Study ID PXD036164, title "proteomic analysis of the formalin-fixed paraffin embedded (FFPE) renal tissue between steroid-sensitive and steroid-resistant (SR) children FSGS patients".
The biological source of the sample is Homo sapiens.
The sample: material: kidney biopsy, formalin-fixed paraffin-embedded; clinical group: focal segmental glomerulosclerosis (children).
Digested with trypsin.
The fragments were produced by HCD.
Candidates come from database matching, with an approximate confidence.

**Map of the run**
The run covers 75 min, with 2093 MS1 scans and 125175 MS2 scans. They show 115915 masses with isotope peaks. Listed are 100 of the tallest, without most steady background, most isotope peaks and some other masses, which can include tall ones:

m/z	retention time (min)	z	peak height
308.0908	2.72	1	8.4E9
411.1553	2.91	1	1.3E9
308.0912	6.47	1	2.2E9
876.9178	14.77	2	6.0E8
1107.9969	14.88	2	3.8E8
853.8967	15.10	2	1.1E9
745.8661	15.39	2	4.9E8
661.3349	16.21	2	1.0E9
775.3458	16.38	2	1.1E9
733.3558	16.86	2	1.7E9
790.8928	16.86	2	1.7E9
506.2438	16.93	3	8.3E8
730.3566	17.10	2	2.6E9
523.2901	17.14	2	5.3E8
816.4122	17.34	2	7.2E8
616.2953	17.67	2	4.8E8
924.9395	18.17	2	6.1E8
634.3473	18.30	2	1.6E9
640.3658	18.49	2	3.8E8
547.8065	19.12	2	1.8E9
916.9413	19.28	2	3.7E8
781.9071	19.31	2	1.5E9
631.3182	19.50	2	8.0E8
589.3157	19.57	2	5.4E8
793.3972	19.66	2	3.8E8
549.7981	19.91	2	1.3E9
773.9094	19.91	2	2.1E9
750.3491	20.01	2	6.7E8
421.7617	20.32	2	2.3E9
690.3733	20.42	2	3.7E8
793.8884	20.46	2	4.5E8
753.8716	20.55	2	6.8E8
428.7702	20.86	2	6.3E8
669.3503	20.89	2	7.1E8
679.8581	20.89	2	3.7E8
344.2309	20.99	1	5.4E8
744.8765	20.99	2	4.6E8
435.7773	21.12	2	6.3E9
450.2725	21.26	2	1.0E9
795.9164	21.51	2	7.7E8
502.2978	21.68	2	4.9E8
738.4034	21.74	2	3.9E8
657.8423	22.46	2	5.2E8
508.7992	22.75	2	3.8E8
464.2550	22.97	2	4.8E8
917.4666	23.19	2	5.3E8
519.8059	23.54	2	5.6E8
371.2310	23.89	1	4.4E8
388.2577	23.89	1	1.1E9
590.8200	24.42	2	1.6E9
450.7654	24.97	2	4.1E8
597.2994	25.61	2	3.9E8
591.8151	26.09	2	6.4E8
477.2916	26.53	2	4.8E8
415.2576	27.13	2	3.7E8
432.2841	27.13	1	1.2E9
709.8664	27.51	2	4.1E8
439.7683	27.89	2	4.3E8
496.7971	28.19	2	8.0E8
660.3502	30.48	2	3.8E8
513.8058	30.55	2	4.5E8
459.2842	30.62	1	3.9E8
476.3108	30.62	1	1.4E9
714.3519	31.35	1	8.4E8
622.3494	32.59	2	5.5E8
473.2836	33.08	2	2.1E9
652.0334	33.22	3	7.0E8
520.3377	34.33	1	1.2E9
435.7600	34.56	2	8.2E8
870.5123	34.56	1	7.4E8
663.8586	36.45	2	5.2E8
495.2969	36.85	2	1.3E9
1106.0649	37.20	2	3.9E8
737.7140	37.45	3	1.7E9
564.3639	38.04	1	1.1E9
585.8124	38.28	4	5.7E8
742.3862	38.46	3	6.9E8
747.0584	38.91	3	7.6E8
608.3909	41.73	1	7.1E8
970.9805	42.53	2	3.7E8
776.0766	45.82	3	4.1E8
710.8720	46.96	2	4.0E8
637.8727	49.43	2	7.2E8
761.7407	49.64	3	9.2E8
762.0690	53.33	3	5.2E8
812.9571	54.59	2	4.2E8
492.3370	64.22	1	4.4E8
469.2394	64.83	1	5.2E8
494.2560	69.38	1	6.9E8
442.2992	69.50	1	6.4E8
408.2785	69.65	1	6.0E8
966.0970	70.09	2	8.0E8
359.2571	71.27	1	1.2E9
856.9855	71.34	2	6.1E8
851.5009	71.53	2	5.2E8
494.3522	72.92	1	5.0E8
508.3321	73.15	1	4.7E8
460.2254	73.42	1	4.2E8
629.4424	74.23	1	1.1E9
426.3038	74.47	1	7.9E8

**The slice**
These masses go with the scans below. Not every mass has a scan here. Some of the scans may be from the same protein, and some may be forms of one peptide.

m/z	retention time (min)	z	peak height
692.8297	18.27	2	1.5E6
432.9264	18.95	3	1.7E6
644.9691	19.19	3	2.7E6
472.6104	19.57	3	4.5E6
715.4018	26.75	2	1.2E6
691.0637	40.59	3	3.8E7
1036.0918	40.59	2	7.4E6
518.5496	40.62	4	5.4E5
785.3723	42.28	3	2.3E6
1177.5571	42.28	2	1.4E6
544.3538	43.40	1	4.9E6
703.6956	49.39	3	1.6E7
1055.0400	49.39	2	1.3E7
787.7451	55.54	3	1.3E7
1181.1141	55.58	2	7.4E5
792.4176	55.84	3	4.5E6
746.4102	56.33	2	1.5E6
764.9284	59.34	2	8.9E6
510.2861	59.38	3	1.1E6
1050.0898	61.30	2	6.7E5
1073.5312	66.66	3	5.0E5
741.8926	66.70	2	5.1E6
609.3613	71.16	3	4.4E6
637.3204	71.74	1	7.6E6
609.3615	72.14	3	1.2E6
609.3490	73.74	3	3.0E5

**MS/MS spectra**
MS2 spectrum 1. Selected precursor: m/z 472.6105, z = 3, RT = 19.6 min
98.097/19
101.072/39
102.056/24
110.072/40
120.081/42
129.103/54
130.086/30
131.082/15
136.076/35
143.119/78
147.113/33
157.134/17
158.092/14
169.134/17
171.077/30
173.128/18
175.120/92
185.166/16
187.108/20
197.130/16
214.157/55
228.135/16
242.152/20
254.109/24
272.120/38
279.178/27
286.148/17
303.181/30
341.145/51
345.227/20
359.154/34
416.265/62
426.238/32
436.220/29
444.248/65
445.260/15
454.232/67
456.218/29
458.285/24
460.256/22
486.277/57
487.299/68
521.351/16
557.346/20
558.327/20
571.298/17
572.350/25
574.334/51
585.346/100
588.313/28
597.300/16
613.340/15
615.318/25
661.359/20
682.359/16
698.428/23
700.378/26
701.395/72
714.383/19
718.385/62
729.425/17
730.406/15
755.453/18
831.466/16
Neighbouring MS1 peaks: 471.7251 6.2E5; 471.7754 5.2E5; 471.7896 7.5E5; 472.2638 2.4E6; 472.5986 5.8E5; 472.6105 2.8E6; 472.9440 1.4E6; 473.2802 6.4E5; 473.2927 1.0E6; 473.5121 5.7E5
Match: K[Methyl]PM[Oxidation]VVLGSSALQR - possible; or K[Methyl]P[Oxidation]MVVLGSSALQR - unlikely
Protein: NADH-ubiquinone oxidoreductase 75 kDa subunit, mitochondrial (NDUFS1, P28331)
Matched peaks (best match): imm. Q at 101.072; y1-NH3 at 158.092; y1 at 175.120; y2-NH3 at 286.148; y2 at 303.181; y3 at 416.265; a4 at 458.285; b4 at 486.277; y4 at 487.299; y5 at 574.334; b5 at 585.346; internal-PM[Oxidation]VVLG at 613.340; y6 at 661.359; b6 at 698.428; y7-H2O at 700.378; y7 at 718.385; b7 at 755.453; y8 at 831.466

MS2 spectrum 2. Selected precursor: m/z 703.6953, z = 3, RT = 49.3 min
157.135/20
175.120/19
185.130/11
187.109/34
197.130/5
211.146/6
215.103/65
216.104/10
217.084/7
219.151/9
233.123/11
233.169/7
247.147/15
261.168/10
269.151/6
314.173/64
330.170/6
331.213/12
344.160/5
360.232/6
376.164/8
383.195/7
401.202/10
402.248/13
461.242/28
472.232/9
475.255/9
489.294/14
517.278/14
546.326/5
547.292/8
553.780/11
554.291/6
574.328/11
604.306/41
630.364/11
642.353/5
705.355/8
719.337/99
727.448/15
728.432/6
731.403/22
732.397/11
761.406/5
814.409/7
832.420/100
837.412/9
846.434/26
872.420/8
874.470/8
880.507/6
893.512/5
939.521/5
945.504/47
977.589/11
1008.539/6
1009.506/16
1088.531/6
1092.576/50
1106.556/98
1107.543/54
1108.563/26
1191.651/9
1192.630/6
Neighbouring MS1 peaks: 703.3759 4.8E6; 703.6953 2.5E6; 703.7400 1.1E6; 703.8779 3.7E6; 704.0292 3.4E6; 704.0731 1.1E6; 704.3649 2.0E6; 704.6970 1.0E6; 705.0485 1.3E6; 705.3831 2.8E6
Match: ALSEIAGM[Oxidation]TLPYDTLDQVR - confident
Protein: NADH-ubiquinone oxidoreductase 75 kDa subunit, mitochondrial (NDUFS1, P28331)
Matched peaks: a2 at 157.135; y1 at 175.120; b2 at 185.130; internal-LSE at 330.170; b4-H2O at 383.195; b4 at 401.202; y3 at 402.248; internal-TLPY at 475.255; y4 at 517.278; y9++ at 553.780; y5 at 630.364; b7 at 642.353; y6 at 731.403; y7 at 846.434; b9-H2O at 872.420; b10-CH4SO at 939.521; y8 at 1009.506; y9-H2O at 1088.531; y9 at 1106.556
Another precursor seems to contribute: DVVFLLDGSEGVR (2+, m/z 703.38): b2 at 215.103; b3 at 314.173; y3 at 331.213; b4 at 461.242; b5 at 574.328; y6 at 604.306; y7 at 719.337; y8 at 832.420; y9 at 945.504; y10 at 1092.576; y11 at 1191.651

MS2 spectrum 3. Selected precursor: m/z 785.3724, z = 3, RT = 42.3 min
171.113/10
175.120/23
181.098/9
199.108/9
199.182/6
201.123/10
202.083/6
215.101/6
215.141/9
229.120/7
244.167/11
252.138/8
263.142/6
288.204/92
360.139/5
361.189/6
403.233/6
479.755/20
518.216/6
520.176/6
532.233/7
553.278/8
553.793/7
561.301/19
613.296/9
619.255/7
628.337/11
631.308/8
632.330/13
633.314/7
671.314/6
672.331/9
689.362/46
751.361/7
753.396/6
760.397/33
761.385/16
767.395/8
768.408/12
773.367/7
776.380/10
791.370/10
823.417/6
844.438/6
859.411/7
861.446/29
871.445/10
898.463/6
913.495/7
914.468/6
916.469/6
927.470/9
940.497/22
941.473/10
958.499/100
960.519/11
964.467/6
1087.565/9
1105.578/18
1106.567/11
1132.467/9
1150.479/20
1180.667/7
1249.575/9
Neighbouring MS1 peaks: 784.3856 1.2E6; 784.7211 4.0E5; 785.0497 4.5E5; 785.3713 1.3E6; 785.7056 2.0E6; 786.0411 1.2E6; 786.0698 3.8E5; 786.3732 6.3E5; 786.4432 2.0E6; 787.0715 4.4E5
Match: VDSDTLC[Carbamidomethyl]TEEVFPTAGAGTDLR - confident
Protein: NADH-ubiquinone oxidoreductase 75 kDa subunit, mitochondrial (NDUFS1, P28331)
Matched peaks: internal-PT-CO at 171.113; y1 at 175.120; internal-PT-H2O at 181.098; internal-PT at 199.108; internal-EV-CO at 201.123; b2 at 215.101; internal-TL at 215.141; internal-EV at 229.120; y2 at 288.204; internal-TEE at 360.139; y3 at 403.233; y10++ at 479.755; b5 at 518.216; internal-C[Carbamidomethyl]TEE at 520.176; y11++ at 553.278; y5 at 561.301; y6 at 632.330; y7-NH3 at 672.331; y7 at 689.362; y8 at 760.397; y9 at 861.446; y10-H2O at 940.497; y10-NH3 at 941.473; y10 at 958.499; y11-H2O at 1087.565; y11 at 1105.578; b10-H2O at 1132.467; b10 at 1150.479

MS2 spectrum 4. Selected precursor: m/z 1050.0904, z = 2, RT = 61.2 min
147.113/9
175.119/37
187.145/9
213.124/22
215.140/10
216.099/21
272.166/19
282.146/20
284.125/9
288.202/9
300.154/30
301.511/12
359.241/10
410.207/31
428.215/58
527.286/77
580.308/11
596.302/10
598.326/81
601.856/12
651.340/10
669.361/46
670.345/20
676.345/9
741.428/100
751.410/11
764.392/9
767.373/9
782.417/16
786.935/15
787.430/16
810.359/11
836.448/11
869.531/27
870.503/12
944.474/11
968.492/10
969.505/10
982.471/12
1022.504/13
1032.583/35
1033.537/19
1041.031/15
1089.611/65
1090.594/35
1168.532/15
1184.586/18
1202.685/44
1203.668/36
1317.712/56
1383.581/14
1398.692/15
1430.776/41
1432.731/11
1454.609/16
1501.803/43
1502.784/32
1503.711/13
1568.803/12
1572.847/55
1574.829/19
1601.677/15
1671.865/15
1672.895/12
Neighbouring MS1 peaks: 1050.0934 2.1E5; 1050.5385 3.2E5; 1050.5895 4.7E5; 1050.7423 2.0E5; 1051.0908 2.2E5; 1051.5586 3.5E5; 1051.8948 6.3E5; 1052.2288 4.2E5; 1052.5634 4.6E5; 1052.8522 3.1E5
Match: [Formyl]-IASQVAALDLGYKPGVEAIR - probable
Protein: NADH-ubiquinone oxidoreductase 75 kDa subunit, mitochondrial (NDUFS1, P28331)
Matched peaks: y1 at 175.119; b2 at 213.124; internal-SQ at 216.099; a3 at 272.166; b3-H2O at 282.146; y2 at 288.202; b3 at 300.154; y3 at 359.241; b4-H2O at 410.207; b4 at 428.215; b5 at 527.286; b6-H2O at 580.308; b6 at 598.326; y11++ at 601.856; b7-H2O at 651.340; b7 at 669.361; y7 at 741.428; y14++ at 751.410; y15++ at 786.935; y8 at 869.531; y9 at 1032.583; y10 at 1089.611; y11 at 1202.685; y12 at 1317.712; y13 at 1430.776; y15 at 1572.847

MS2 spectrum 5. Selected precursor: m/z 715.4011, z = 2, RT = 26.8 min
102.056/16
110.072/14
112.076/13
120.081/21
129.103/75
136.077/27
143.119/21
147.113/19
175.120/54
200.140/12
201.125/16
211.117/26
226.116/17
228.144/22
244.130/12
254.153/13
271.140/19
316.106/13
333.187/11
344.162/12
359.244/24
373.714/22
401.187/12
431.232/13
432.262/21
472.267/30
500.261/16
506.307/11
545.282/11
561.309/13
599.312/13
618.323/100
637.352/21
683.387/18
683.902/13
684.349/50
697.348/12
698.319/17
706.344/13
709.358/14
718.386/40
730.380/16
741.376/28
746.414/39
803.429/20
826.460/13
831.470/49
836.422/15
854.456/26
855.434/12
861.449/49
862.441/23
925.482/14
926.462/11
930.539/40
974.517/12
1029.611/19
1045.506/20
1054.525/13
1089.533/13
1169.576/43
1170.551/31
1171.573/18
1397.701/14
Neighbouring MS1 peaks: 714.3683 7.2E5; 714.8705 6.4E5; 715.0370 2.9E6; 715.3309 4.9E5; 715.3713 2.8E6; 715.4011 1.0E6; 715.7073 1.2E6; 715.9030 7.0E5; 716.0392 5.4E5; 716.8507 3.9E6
Match: K[Formyl]PM[Oxidation]VVLGSSALQR - probable
Protein: NADH-ubiquinone oxidoreductase 75 kDa subunit, mitochondrial (NDUFS1, P28331)
Matched peaks: a1 at 129.103; y1 at 175.120; b2 at 254.153; b3 at 401.187; b4 at 500.261; y10-H2O++ at 506.307; y12++ at 637.352; y7 at 718.386; y8 at 831.470; b9-H2O at 925.482; b9-NH3 at 926.462; y9 at 930.539; y10 at 1029.611

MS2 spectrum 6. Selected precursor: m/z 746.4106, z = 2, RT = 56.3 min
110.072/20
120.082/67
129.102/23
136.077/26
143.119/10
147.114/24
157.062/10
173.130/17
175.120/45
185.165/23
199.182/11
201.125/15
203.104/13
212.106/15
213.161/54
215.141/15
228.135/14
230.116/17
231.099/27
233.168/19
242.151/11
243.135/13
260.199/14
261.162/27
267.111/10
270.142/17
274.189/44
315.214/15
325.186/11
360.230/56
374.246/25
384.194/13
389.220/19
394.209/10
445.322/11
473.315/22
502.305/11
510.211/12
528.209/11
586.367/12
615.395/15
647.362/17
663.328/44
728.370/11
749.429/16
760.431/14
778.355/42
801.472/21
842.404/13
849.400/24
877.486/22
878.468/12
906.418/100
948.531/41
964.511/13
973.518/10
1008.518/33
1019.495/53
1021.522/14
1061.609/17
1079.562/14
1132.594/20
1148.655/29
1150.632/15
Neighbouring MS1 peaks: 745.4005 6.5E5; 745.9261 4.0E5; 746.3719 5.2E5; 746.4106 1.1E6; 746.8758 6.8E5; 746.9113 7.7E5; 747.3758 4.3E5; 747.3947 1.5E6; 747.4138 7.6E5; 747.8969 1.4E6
Match: VLFLLGADGGC[Carbamidomethyl]ITR - confident
Protein: NADH-ubiquinone oxidoreductase 75 kDa subunit, mitochondrial (NDUFS1, P28331)
Matched peaks: imm. F at 120.082; y1 at 175.120; a2 at 185.165; b2 at 213.161; internal-LGA at 242.151; b3 at 360.230; internal-LFL at 374.246; a4 at 445.322; b4 at 473.315; y6 at 663.328; y7 at 778.355; y8 at 849.400; y9 at 906.418; y10 at 1019.495; y11 at 1132.594

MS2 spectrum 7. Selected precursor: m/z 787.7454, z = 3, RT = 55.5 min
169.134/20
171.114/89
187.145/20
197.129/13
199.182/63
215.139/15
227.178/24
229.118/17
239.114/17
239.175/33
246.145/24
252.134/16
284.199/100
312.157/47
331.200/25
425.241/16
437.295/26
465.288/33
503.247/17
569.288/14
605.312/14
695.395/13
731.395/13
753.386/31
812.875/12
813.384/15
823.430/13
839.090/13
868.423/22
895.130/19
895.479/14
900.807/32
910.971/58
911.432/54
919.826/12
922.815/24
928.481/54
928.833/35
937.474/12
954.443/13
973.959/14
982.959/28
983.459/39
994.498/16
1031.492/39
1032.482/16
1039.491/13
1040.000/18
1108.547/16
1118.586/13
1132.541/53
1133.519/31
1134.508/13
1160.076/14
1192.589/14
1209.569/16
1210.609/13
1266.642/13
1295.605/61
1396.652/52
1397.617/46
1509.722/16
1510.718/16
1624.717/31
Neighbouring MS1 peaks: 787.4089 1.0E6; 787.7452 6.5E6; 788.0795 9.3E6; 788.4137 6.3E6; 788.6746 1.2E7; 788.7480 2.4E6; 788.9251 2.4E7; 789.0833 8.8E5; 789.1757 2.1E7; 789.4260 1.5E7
Match: VALIGSPVDLTYTYDHLGDSPK - confident
Protein: NADH-ubiquinone oxidoreductase 75 kDa subunit, mitochondrial (NDUFS1, P28331)
Matched peaks: b2 at 171.114; b3 at 284.199; internal-PVD at 312.157; y3 at 331.200; internal-PVDL at 425.241; y5 at 503.247; y7 at 753.386; y14++ at 812.875; y8 at 868.423; y17++ at 954.443; y18-H2O++ at 973.959; y18++ at 982.959; y18++ iso1 at 983.459; y9 at 1031.492; y19++ at 1039.491; y19++ iso1 at 1040.000; y10 at 1132.541; y11 at 1295.605; y12 at 1396.652; y13 at 1509.722; y13 iso1 at 1510.718; y14 at 1624.717

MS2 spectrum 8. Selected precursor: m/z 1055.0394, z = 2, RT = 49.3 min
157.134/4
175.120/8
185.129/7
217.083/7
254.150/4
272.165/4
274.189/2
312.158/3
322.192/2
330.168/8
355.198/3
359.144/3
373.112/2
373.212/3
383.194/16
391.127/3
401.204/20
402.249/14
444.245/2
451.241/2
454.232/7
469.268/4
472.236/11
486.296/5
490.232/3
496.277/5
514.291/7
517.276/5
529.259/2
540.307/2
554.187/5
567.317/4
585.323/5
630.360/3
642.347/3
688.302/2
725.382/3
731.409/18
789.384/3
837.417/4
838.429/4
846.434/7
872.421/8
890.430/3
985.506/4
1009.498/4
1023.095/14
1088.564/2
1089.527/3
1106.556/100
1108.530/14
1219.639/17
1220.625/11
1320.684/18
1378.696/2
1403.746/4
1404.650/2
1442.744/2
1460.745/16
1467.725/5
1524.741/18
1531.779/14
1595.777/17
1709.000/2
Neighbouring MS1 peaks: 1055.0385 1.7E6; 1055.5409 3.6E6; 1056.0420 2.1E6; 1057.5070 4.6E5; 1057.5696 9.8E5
The same neutral mass as scan 2, at another charge and at about the same time. Recurring here: that scan's y1, y3, y4, y5, y6, y7, y8 and y9.
Match: ALSEIAGM[Oxidation]TLPYDTLDQVR - confident
Protein: NADH-ubiquinone oxidoreductase 75 kDa subunit, mitochondrial (NDUFS1, P28331)
Matched peaks: a2 at 157.134; y1 at 175.120; b2 at 185.129; internal-SE at 217.083; b3-H2O at 254.150; b3 at 272.165; y2 at 274.189; internal-LSE-H2O at 312.158; internal-LSE at 330.168; a4 at 373.212; b4-H2O at 383.194; b4 at 401.204; y3 at 402.249; a5 at 486.296; b5-H2O at 496.277; b5 at 514.291; y4 at 517.276; b6-H2O at 567.317; b6 at 585.323; y5 at 630.360; b7 at 642.347; b8-CH4SO at 725.382; y6 at 731.409; b8 at 789.384; y7 at 846.434; b9-H2O at 872.421; b9 at 890.430; b10-H2O at 985.506; y8 at 1009.498; y9-NH3 at 1089.527; y9 at 1106.556; y10 at 1219.639; y11 at 1320.684; y13-CH4SO at 1460.745; y12 at 1467.725; y13 at 1524.741; y14-CH4SO at 1531.779; y14 at 1595.777

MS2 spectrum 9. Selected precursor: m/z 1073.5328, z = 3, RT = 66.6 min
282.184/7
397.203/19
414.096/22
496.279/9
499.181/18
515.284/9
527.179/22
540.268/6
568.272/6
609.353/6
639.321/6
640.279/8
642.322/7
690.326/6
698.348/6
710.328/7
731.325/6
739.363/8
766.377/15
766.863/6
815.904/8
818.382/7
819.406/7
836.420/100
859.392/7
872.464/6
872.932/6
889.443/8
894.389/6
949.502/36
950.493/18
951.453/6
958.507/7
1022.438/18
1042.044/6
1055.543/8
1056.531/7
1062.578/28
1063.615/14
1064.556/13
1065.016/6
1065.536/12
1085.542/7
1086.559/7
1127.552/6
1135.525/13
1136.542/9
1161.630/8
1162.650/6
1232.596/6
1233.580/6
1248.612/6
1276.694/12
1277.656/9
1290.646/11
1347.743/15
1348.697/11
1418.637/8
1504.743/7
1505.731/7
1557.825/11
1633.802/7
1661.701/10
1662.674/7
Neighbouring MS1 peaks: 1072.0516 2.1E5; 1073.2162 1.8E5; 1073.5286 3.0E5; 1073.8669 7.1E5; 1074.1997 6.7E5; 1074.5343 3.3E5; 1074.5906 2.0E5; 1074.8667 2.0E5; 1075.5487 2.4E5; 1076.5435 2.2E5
Match: DC[Trioxidation]FIIYQGHHGDVGAPIADVILPGAAYTEK - possible
Protein: NADH-ubiquinone oxidoreductase 75 kDa subunit, mitochondrial (NDUFS1, P28331), if the peptide is right
Matched peaks: b3 at 414.096; internal-PIADV at 496.279; a4 at 499.181; b4 at 527.179; y4 at 540.268; y7 at 739.363; y8 at 836.420; y9 at 949.502; y19++ at 950.493; y10 at 1062.578; b21++ at 1135.525; y11 at 1161.630; y12 at 1276.694; y15 at 1557.825; b15 at 1661.701

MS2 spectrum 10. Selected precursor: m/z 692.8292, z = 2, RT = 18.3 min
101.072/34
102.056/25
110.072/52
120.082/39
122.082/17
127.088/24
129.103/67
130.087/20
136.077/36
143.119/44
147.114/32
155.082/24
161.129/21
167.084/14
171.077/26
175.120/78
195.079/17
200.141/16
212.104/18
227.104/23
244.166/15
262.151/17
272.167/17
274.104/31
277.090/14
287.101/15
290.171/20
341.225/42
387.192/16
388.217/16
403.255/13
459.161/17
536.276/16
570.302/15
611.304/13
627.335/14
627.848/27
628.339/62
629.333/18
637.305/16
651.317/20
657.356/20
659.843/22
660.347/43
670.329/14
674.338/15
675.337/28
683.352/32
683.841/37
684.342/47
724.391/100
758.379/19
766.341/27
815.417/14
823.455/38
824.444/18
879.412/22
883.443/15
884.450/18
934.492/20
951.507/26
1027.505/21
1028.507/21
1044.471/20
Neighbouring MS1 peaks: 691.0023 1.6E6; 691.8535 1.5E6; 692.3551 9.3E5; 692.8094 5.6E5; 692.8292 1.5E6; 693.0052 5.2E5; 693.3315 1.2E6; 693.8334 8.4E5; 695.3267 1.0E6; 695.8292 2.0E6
Match: GNDM[Oxidation]QVGTYIE[Methyl]K - probable; or GNDM[Oxidation]QVGTYIEK[Methyl] - unlikely
Protein: NADH-ubiquinone oxidoreductase 75 kDa subunit, mitochondrial (NDUFS1, P28331)
Matched peaks (best match): imm. Q at 101.072; y1-H2O at 129.103; y1-NH3 at 130.087; imm. Y at 136.077; y1 at 147.114; b3 at 287.101; y2 at 290.171; y3 at 403.255; y6 at 724.391; y7 at 823.455; y8-NH3 at 934.492; y8 at 951.507

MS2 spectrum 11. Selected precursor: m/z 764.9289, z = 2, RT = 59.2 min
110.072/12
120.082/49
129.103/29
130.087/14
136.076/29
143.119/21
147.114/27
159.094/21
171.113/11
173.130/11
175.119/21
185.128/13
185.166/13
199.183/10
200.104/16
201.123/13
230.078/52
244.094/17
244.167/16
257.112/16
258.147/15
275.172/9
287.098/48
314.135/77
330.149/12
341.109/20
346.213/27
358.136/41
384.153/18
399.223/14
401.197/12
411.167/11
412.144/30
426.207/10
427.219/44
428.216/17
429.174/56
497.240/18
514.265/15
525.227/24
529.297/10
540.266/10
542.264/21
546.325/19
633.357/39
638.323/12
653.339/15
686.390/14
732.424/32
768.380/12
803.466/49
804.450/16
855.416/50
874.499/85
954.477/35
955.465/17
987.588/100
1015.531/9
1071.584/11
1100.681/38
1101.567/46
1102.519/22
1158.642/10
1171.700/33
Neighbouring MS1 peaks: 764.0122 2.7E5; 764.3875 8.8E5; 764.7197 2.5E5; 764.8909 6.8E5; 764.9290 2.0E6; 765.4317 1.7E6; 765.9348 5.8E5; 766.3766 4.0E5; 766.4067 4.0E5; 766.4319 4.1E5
Match: NDGAAILAAVSSIAQK - confident
Protein: NADH-ubiquinone oxidoreductase 75 kDa subunit, mitochondrial (NDUFS1, P28331)
Matched peaks: y1-H2O at 129.103; y1-NH3 at 130.087; internal-AV-CO at 143.119; y1 at 147.114; internal-AV at 171.113; internal-SI-CO at 173.130; internal-AI at 185.128; internal-AQ at 200.104; internal-SI at 201.123; b2 at 230.078; internal-DGA at 244.094; y2-NH3 at 258.147; y2 at 275.172; b3 at 287.098; b4-NH3 at 341.109; y3 at 346.213; b4 at 358.136; b5-H2O at 411.167; b5-NH3 at 412.144; b5 at 429.174; a6 at 514.265; b6-NH3 at 525.227; y5-NH3 at 529.297; b6 at 542.264; y5 at 546.325; y6 at 633.357; b7-NH3 at 638.323; y7 at 732.424; y8 at 803.466; y9 at 874.499; y10 at 987.588; y11 at 1100.681; y12 at 1171.700

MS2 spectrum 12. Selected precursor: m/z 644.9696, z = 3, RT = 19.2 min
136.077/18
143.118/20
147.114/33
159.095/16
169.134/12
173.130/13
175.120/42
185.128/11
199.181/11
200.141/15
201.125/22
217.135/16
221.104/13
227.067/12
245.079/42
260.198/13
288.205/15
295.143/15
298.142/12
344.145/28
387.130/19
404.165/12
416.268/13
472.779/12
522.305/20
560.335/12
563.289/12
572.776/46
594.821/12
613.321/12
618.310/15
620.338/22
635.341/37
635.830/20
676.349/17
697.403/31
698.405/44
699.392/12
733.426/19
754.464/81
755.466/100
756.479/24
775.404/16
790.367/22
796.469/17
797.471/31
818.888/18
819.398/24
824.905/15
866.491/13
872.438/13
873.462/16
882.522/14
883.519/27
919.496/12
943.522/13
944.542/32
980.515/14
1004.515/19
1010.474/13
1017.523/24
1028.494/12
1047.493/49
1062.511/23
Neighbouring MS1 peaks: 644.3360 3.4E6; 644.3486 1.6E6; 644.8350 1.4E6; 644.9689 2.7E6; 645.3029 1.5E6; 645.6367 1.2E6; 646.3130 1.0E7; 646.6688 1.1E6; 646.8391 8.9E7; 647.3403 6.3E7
Match: M[Oxidation]HEDINEEWISDK[Methyl]TR - unlikely; or M[Oxidation]HEDINEEWISD[Methyl]KTR - unlikely
Protein: NADH-ubiquinone oxidoreductase 75 kDa subunit, mitochondrial (NDUFS1, P28331), if the peptide is right
Matched peaks (best match): imm. W at 159.095; y1 at 175.120; b2-CH4SO at 221.104; y5 at 620.338; y6 at 733.426; y13++ at 824.905; y7 at 919.496

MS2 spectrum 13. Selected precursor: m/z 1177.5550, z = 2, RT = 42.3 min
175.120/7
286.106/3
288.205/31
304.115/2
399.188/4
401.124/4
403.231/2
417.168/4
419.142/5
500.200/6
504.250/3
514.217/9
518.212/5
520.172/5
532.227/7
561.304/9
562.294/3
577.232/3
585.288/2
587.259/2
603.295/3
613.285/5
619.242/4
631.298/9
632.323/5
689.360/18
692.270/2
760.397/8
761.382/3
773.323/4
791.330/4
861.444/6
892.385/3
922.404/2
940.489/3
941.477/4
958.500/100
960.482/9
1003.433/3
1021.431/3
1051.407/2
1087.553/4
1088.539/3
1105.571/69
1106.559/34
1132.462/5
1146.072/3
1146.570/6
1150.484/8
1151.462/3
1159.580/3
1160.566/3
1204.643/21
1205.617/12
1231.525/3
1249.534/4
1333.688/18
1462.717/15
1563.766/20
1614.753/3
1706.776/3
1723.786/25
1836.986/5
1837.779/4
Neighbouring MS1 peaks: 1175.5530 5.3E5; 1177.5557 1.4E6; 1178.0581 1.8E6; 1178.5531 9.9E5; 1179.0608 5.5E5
Same neutral mass as scan 3, in a different charge state and at about the same time. The peaks in common include scan 3's y2, y3, y5, y7, y8, y9, y10 and y11.
Match: VDSDTLC[Carbamidomethyl]TEEVFPTAGAGTDLR - confident
Protein: NADH-ubiquinone oxidoreductase 75 kDa subunit, mitochondrial (NDUFS1, P28331)
Matched peaks: y1 at 175.120; internal-SDT-H2O at 286.106; y2 at 288.205; internal-SDT at 304.115; y3 at 403.231; b4 at 417.168; internal-DSDT at 419.142; b5-H2O at 500.200; b5 at 518.212; internal-C[Carbamidomethyl]TEE at 520.172; y5 at 561.304; b6-H2O at 613.285; b6 at 631.298; y7 at 689.360; y8 at 760.397; b7-H2O at 773.323; b7 at 791.330; y9 at 861.444; b8 at 892.385; y10-H2O at 940.489; y10-NH3 at 941.477; y10 at 958.500; y18-H2O++ at 960.482; b9 at 1021.431; y11-H2O at 1087.553; y11-NH3 at 1088.539; y11 at 1105.571; b10-H2O at 1132.462; b10 at 1150.484; y12 at 1204.643; b11-H2O at 1231.525; b11 at 1249.534; y13 at 1333.688; y14 at 1462.717; y15 at 1563.766; y16-NH3 at 1706.776; y16 at 1723.786

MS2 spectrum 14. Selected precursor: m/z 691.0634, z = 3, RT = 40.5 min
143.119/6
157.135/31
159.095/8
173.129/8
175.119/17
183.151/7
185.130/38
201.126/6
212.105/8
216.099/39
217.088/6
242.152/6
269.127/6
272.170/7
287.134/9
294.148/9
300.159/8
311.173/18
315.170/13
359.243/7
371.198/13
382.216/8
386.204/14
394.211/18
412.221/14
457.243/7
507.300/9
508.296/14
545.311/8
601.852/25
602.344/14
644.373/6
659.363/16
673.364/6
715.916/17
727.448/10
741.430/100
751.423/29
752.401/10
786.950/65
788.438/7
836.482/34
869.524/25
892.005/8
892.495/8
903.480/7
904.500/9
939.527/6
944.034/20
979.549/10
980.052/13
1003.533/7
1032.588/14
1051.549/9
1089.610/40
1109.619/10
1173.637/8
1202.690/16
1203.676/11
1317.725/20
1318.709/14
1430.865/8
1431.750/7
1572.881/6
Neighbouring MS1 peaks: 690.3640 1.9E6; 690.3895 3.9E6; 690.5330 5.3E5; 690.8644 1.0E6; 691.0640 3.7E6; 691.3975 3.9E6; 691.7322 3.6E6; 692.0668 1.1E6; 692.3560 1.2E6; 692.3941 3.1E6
Against scan 4, this peptide measures about 28.00 Da lighter. Shared peaks include that scan's y9, y10, y11, y11++, y12, y14++, y15 and y15++. Moved by the same mass: scan 4's b2 to 185.130.
Match: IASQVAALDLGYKPGVEAIR - confident
Protein: NADH-ubiquinone oxidoreductase 75 kDa subunit, mitochondrial (NDUFS1, P28331)
Matched peaks: a2 at 157.135; y1 at 175.119; b2 at 185.130; internal-SQ at 216.099; internal-VAA at 242.152; internal-ASQ-H2O at 269.127; internal-ASQ at 287.134; internal-ALD at 300.159; internal-SQV at 315.170; y3 at 359.243; b4-H2O at 382.216; internal-ASQV at 386.204; y10++ at 545.311; y11++ at 601.852; y6 at 644.373; y12++ at 659.363; y13++ at 715.916; y7 at 741.430; y14++ at 751.423; y15++ at 786.950; y16++ at 836.482; y8 at 869.524; y17-NH3++ at 892.005; b18++ at 892.495; y18++ at 944.034; y19++ at 979.549; y19++ iso1 at 980.052; y9 at 1032.588; y10 at 1089.610; y11 at 1202.690; y12 at 1317.725; y15 at 1572.881

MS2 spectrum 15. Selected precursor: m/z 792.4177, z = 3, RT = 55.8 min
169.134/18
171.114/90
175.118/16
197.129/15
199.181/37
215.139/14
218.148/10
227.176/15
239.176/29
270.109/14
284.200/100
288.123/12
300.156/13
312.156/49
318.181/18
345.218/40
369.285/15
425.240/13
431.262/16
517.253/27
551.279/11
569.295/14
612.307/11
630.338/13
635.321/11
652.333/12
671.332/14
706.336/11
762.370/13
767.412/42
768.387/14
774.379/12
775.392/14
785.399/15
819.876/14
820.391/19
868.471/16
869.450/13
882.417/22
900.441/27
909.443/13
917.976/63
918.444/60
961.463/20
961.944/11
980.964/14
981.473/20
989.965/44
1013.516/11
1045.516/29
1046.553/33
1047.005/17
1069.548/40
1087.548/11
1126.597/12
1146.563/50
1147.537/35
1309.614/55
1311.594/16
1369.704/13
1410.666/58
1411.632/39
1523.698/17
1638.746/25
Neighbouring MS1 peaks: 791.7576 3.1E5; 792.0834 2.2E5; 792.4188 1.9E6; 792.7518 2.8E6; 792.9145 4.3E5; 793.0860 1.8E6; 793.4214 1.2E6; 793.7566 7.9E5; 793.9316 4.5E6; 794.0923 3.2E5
Match: unknown

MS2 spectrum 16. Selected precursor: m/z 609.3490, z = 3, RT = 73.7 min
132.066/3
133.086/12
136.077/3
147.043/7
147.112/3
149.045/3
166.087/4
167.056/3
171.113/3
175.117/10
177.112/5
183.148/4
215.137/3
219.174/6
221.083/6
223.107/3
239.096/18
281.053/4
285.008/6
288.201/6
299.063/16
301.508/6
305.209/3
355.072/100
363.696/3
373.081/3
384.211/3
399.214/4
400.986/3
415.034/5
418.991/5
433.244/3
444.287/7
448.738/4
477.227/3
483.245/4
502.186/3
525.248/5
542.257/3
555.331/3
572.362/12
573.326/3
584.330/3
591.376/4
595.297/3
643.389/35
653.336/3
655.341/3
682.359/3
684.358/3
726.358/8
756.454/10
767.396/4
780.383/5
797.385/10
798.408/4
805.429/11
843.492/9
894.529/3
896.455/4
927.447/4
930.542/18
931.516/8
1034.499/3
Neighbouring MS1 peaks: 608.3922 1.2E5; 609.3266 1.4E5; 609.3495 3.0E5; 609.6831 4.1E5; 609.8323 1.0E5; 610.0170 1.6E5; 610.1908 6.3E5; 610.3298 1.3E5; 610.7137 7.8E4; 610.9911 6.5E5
Relative to scan 11, the neutral mass is about 297.18 Da heavier. The peaks in common include scan 11's b6. Shifted by that mass: that scan's y1 to 444.287 (y3 here), y2 to 572.362 (y4 here), y3 to 643.389 (y5 here), y5 to 843.492 (y7 here), y6 to 930.542 (y8 here).
Match: NDGAAILAAVSSIAQK[Formyl]IR - probable
Protein: NADH-ubiquinone oxidoreductase 75 kDa subunit, mitochondrial (NDUFS1, P28331)
Matched peaks: y1 at 175.117; y2 at 288.201; y3 at 444.287; b6 at 542.257; y4-NH3 at 555.331; y4 at 572.362; y5 at 643.389; b7 at 655.341; b9-NH3 at 780.383; y7 at 843.492; y8 at 930.542

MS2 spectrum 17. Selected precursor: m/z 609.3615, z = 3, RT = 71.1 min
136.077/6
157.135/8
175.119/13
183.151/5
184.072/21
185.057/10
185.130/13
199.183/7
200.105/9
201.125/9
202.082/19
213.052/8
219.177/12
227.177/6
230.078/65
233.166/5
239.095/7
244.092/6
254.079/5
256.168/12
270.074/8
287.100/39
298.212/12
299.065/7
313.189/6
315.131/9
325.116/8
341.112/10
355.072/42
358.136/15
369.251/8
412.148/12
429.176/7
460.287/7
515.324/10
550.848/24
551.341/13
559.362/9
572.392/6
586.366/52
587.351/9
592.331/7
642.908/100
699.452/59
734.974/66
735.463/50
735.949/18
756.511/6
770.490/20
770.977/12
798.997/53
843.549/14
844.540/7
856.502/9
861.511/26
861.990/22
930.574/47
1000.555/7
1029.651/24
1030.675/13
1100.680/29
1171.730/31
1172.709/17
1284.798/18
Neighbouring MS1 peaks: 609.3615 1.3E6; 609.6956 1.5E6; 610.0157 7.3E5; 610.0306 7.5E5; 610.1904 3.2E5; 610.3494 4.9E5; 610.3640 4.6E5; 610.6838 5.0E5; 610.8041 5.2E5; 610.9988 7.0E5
Compared with scan 11, the neutral mass is about 297.22 Da heavier. The peaks in common include scan 11's b2, b3, b4 and b5. Moved by the same mass: scan 11's y2 to 572.392 (y4 here), y5 to 843.549 (y7 here), y6 to 930.574 (y8 here), y7 to 1029.651 (y9 here), y8 to 1100.680 (y10 here).
Match: NDGAAILAAVSSIAQK[Dimethyl]IR - probable
Protein: NADH-ubiquinone oxidoreductase 75 kDa subunit, mitochondrial (NDUFS1, P28331)
Matched peaks: internal-AI-CO at 157.135; y1 at 175.119; internal-AI at 185.130; internal-IL-CO at 199.183; internal-AQ at 200.105; internal-SI at 201.125; a2 at 202.082; b2-NH3 at 213.052; internal-IL at 227.177; b2 at 230.078; internal-DGA at 244.092; internal-AAI at 256.168; b3-NH3 at 270.074; b3 at 287.100; internal-AIL at 298.212; internal-IAQ at 313.189; internal-DGAA at 315.131; b4-NH3 at 341.112; b4 at 358.136; internal-AAIL at 369.251; b5-NH3 at 412.148; b5 at 429.176; y9++ at 515.324; y10++ at 550.848; y4 at 572.392; y11++ at 586.366; y12++ at 642.908; y13++ at 699.452; y14++ at 734.974; y6 at 756.511; y15++ at 770.490; y16++ at 798.997; y7 at 843.549; y17++ at 856.502; y8 at 930.574; y9 at 1029.651; y10 at 1100.680; y11 at 1171.730; y12 at 1284.798

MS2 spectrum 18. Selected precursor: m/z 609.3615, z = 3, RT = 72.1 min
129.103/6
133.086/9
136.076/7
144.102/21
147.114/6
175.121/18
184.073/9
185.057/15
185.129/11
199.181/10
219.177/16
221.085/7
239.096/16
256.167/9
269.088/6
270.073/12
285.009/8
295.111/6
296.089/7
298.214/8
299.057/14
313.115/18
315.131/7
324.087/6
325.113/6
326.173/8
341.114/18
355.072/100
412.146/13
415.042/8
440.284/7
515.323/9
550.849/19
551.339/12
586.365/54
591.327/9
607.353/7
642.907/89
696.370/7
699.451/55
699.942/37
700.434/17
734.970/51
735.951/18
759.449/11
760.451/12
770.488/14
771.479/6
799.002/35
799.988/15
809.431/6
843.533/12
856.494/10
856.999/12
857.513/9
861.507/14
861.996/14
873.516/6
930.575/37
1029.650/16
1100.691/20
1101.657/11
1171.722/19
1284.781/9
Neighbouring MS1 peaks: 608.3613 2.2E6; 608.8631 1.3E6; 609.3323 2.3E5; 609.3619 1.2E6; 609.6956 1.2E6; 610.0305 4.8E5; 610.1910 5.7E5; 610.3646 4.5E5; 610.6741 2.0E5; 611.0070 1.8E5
The same precursor as scan 17. Shared peaks include scan 17's y11++, y12, y12++, y13++, y14++, y15++, y16++ and y17++.
Match: NDGAAILAAVSSIAQK[Dimethyl]IR - likely
Protein: NADH-ubiquinone oxidoreductase 75 kDa subunit, mitochondrial (NDUFS1, P28331), if the peptide is right
Matched peaks: y1 at 175.121; internal-AI at 185.129; internal-AAI at 256.167; b3-H2O at 269.088; b3-NH3 at 270.073; internal-AIL at 298.214; internal-DGAA at 315.131; b4-NH3 at 341.114; b5-NH3 at 412.146; y9++ at 515.323; y10++ at 550.849; y11++ at 586.365; y12++ at 642.907; y13++ at 699.451; y14++ at 734.970; y15++ at 770.488; y16++ at 799.002; y7 at 843.533; y17++ at 856.494; y17++ iso1 at 856.999; y8 at 930.575; y9 at 1029.650; y10 at 1100.691; y11 at 1171.722; y12 at 1284.781

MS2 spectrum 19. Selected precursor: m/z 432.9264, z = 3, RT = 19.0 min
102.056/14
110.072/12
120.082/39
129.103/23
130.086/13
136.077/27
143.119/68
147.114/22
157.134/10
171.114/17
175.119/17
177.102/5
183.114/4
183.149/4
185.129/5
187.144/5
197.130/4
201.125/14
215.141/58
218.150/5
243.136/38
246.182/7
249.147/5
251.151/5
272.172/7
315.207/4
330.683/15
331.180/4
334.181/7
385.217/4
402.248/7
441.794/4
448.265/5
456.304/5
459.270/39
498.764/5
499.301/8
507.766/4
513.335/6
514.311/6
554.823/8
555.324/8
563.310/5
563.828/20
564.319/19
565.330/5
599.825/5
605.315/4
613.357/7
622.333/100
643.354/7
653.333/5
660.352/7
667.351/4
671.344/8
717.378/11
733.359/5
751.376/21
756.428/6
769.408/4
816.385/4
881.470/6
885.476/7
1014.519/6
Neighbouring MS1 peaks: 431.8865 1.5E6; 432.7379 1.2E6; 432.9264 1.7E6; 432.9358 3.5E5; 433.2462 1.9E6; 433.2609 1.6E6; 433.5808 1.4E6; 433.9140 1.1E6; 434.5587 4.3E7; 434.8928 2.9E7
Match: AVEDK[Methyl]NIGPLVK - probable
Protein: NADH-ubiquinone oxidoreductase 75 kDa subunit, mitochondrial (NDUFS1, P28331)
Matched peaks: imm. E at 102.056; y1-H2O at 129.103; y1-NH3 at 130.086; a2 at 143.119; y1 at 147.114; b2 at 171.114; y2 at 246.182; y8++ at 441.794; y9++ at 499.301; y5 at 513.335; y10-H2O++ at 554.823; y10-NH3++ at 555.324; y10++ at 563.828; y11++ at 613.357; b6-H2O at 653.333; b6 at 671.344

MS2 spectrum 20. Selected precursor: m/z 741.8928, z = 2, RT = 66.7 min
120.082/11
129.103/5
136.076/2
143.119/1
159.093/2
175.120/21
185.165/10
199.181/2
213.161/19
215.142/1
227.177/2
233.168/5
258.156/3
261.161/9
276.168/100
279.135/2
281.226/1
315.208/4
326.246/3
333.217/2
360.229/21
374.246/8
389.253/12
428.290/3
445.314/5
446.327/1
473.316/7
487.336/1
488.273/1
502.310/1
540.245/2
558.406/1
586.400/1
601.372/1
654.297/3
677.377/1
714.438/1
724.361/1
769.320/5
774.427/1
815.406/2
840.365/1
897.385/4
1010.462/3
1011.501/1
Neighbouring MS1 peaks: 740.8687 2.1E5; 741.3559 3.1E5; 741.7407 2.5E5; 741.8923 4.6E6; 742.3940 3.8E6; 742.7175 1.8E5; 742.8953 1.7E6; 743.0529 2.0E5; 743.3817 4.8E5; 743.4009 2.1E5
Against scan 6, this peptide measures about 9.04 Da lighter. The peaks in common include scan 6's b2, b3, b4 and y1. Moved by the same mass: scan 6's y6 to 654.297, y7 to 769.320, y8 to 840.365, y9 to 897.385, y10 to 1010.462.
Match: VLFLLGADGGC[Trioxidation]ITR - probable
Protein: NADH-ubiquinone oxidoreductase 75 kDa subunit, mitochondrial (NDUFS1, P28331)
Matched peaks: imm. F at 120.082; y1 at 175.120; a2 at 185.165; internal-LL-CO at 199.181; b2 at 213.161; internal-IT at 215.142; internal-LL at 227.177; internal-LF-CO at 233.168; y2-H2O at 258.156; internal-LF at 261.161; y2 at 276.168; b3 at 360.229; internal-LFL at 374.246; y3 at 389.253; b4 at 473.316; y4 at 540.245; a5 at 558.406; b5 at 586.400; y6 at 654.297; y7 at 769.320; y8 at 840.365; y9 at 897.385; y10 at 1010.462

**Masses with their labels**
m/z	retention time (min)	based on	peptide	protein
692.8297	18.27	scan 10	GNDM[Oxidation]QVGTYIE[Methyl]K (site uncertain)	NDUFS1
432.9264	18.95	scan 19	AVEDK[Methyl]NIGPLVK	NDUFS1
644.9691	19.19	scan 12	M[Oxidation]HEDINEEWISDK[Methyl]TR (only a guess)	NDUFS1, if the peptide is right
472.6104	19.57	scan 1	K[Methyl]PM[Oxidation]VVLGSSALQR (site uncertain)	NDUFS1
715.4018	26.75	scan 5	K[Formyl]PM[Oxidation]VVLGSSALQR	NDUFS1
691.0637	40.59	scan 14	IASQVAALDLGYKPGVEAIR	NDUFS1
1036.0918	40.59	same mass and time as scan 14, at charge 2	IASQVAALDLGYKPGVEAIR	NDUFS1
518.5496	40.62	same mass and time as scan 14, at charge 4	IASQVAALDLGYKPGVEAIR	NDUFS1
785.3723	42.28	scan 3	VDSDTLC[Carbamidomethyl]TEEVFPTAGAGTDLR	NDUFS1
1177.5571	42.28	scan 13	VDSDTLC[Carbamidomethyl]TEEVFPTAGAGTDLR	NDUFS1
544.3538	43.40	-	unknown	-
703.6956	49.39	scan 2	ALSEIAGM[Oxidation]TLPYDTLDQVR	NDUFS1
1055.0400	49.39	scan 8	ALSEIAGM[Oxidation]TLPYDTLDQVR	NDUFS1
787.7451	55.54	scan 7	VALIGSPVDLTYTYDHLGDSPK	NDUFS1
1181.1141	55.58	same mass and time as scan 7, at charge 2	VALIGSPVDLTYTYDHLGDSPK	NDUFS1
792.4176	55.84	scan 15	unknown	-
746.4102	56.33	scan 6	VLFLLGADGGC[Carbamidomethyl]ITR	NDUFS1
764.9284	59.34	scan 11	NDGAAILAAVSSIAQK	NDUFS1
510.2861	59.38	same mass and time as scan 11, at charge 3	NDGAAILAAVSSIAQK	NDUFS1
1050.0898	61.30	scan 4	[Formyl]-IASQVAALDLGYKPGVEAIR	NDUFS1
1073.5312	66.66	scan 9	DC[Trioxidation]FIIYQGHHGDVGAPIADVILPGAAYTEK (only a guess)	NDUFS1, if the peptide is right
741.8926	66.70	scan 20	VLFLLGADGGC[Trioxidation]ITR	NDUFS1
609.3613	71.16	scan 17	NDGAAILAAVSSIAQK[Dimethyl]IR	NDUFS1
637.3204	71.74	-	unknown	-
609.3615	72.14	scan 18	NDGAAILAAVSSIAQK[Dimethyl]IR (uncertain)	NDUFS1, if the peptide is right
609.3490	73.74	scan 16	NDGAAILAAVSSIAQK[Formyl]IR	NDUFS1

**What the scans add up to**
- Scans 1, 2, 3, 4, 5, 6, 7, 8, 10, 11, 13, 14, 16, 17, 19 and 20: 10 peptides of NADH-ubiquinone oxidoreductase 75 kDa subunit, mitochondrial (NDUFS1, P28331). These scans cover residues 159-170, 201-212, 361-382, 429-450, 471-501, 519-538, 544-557 and 625-643 of its 727 residues. Scans 9, 12 and 18 may belong here too.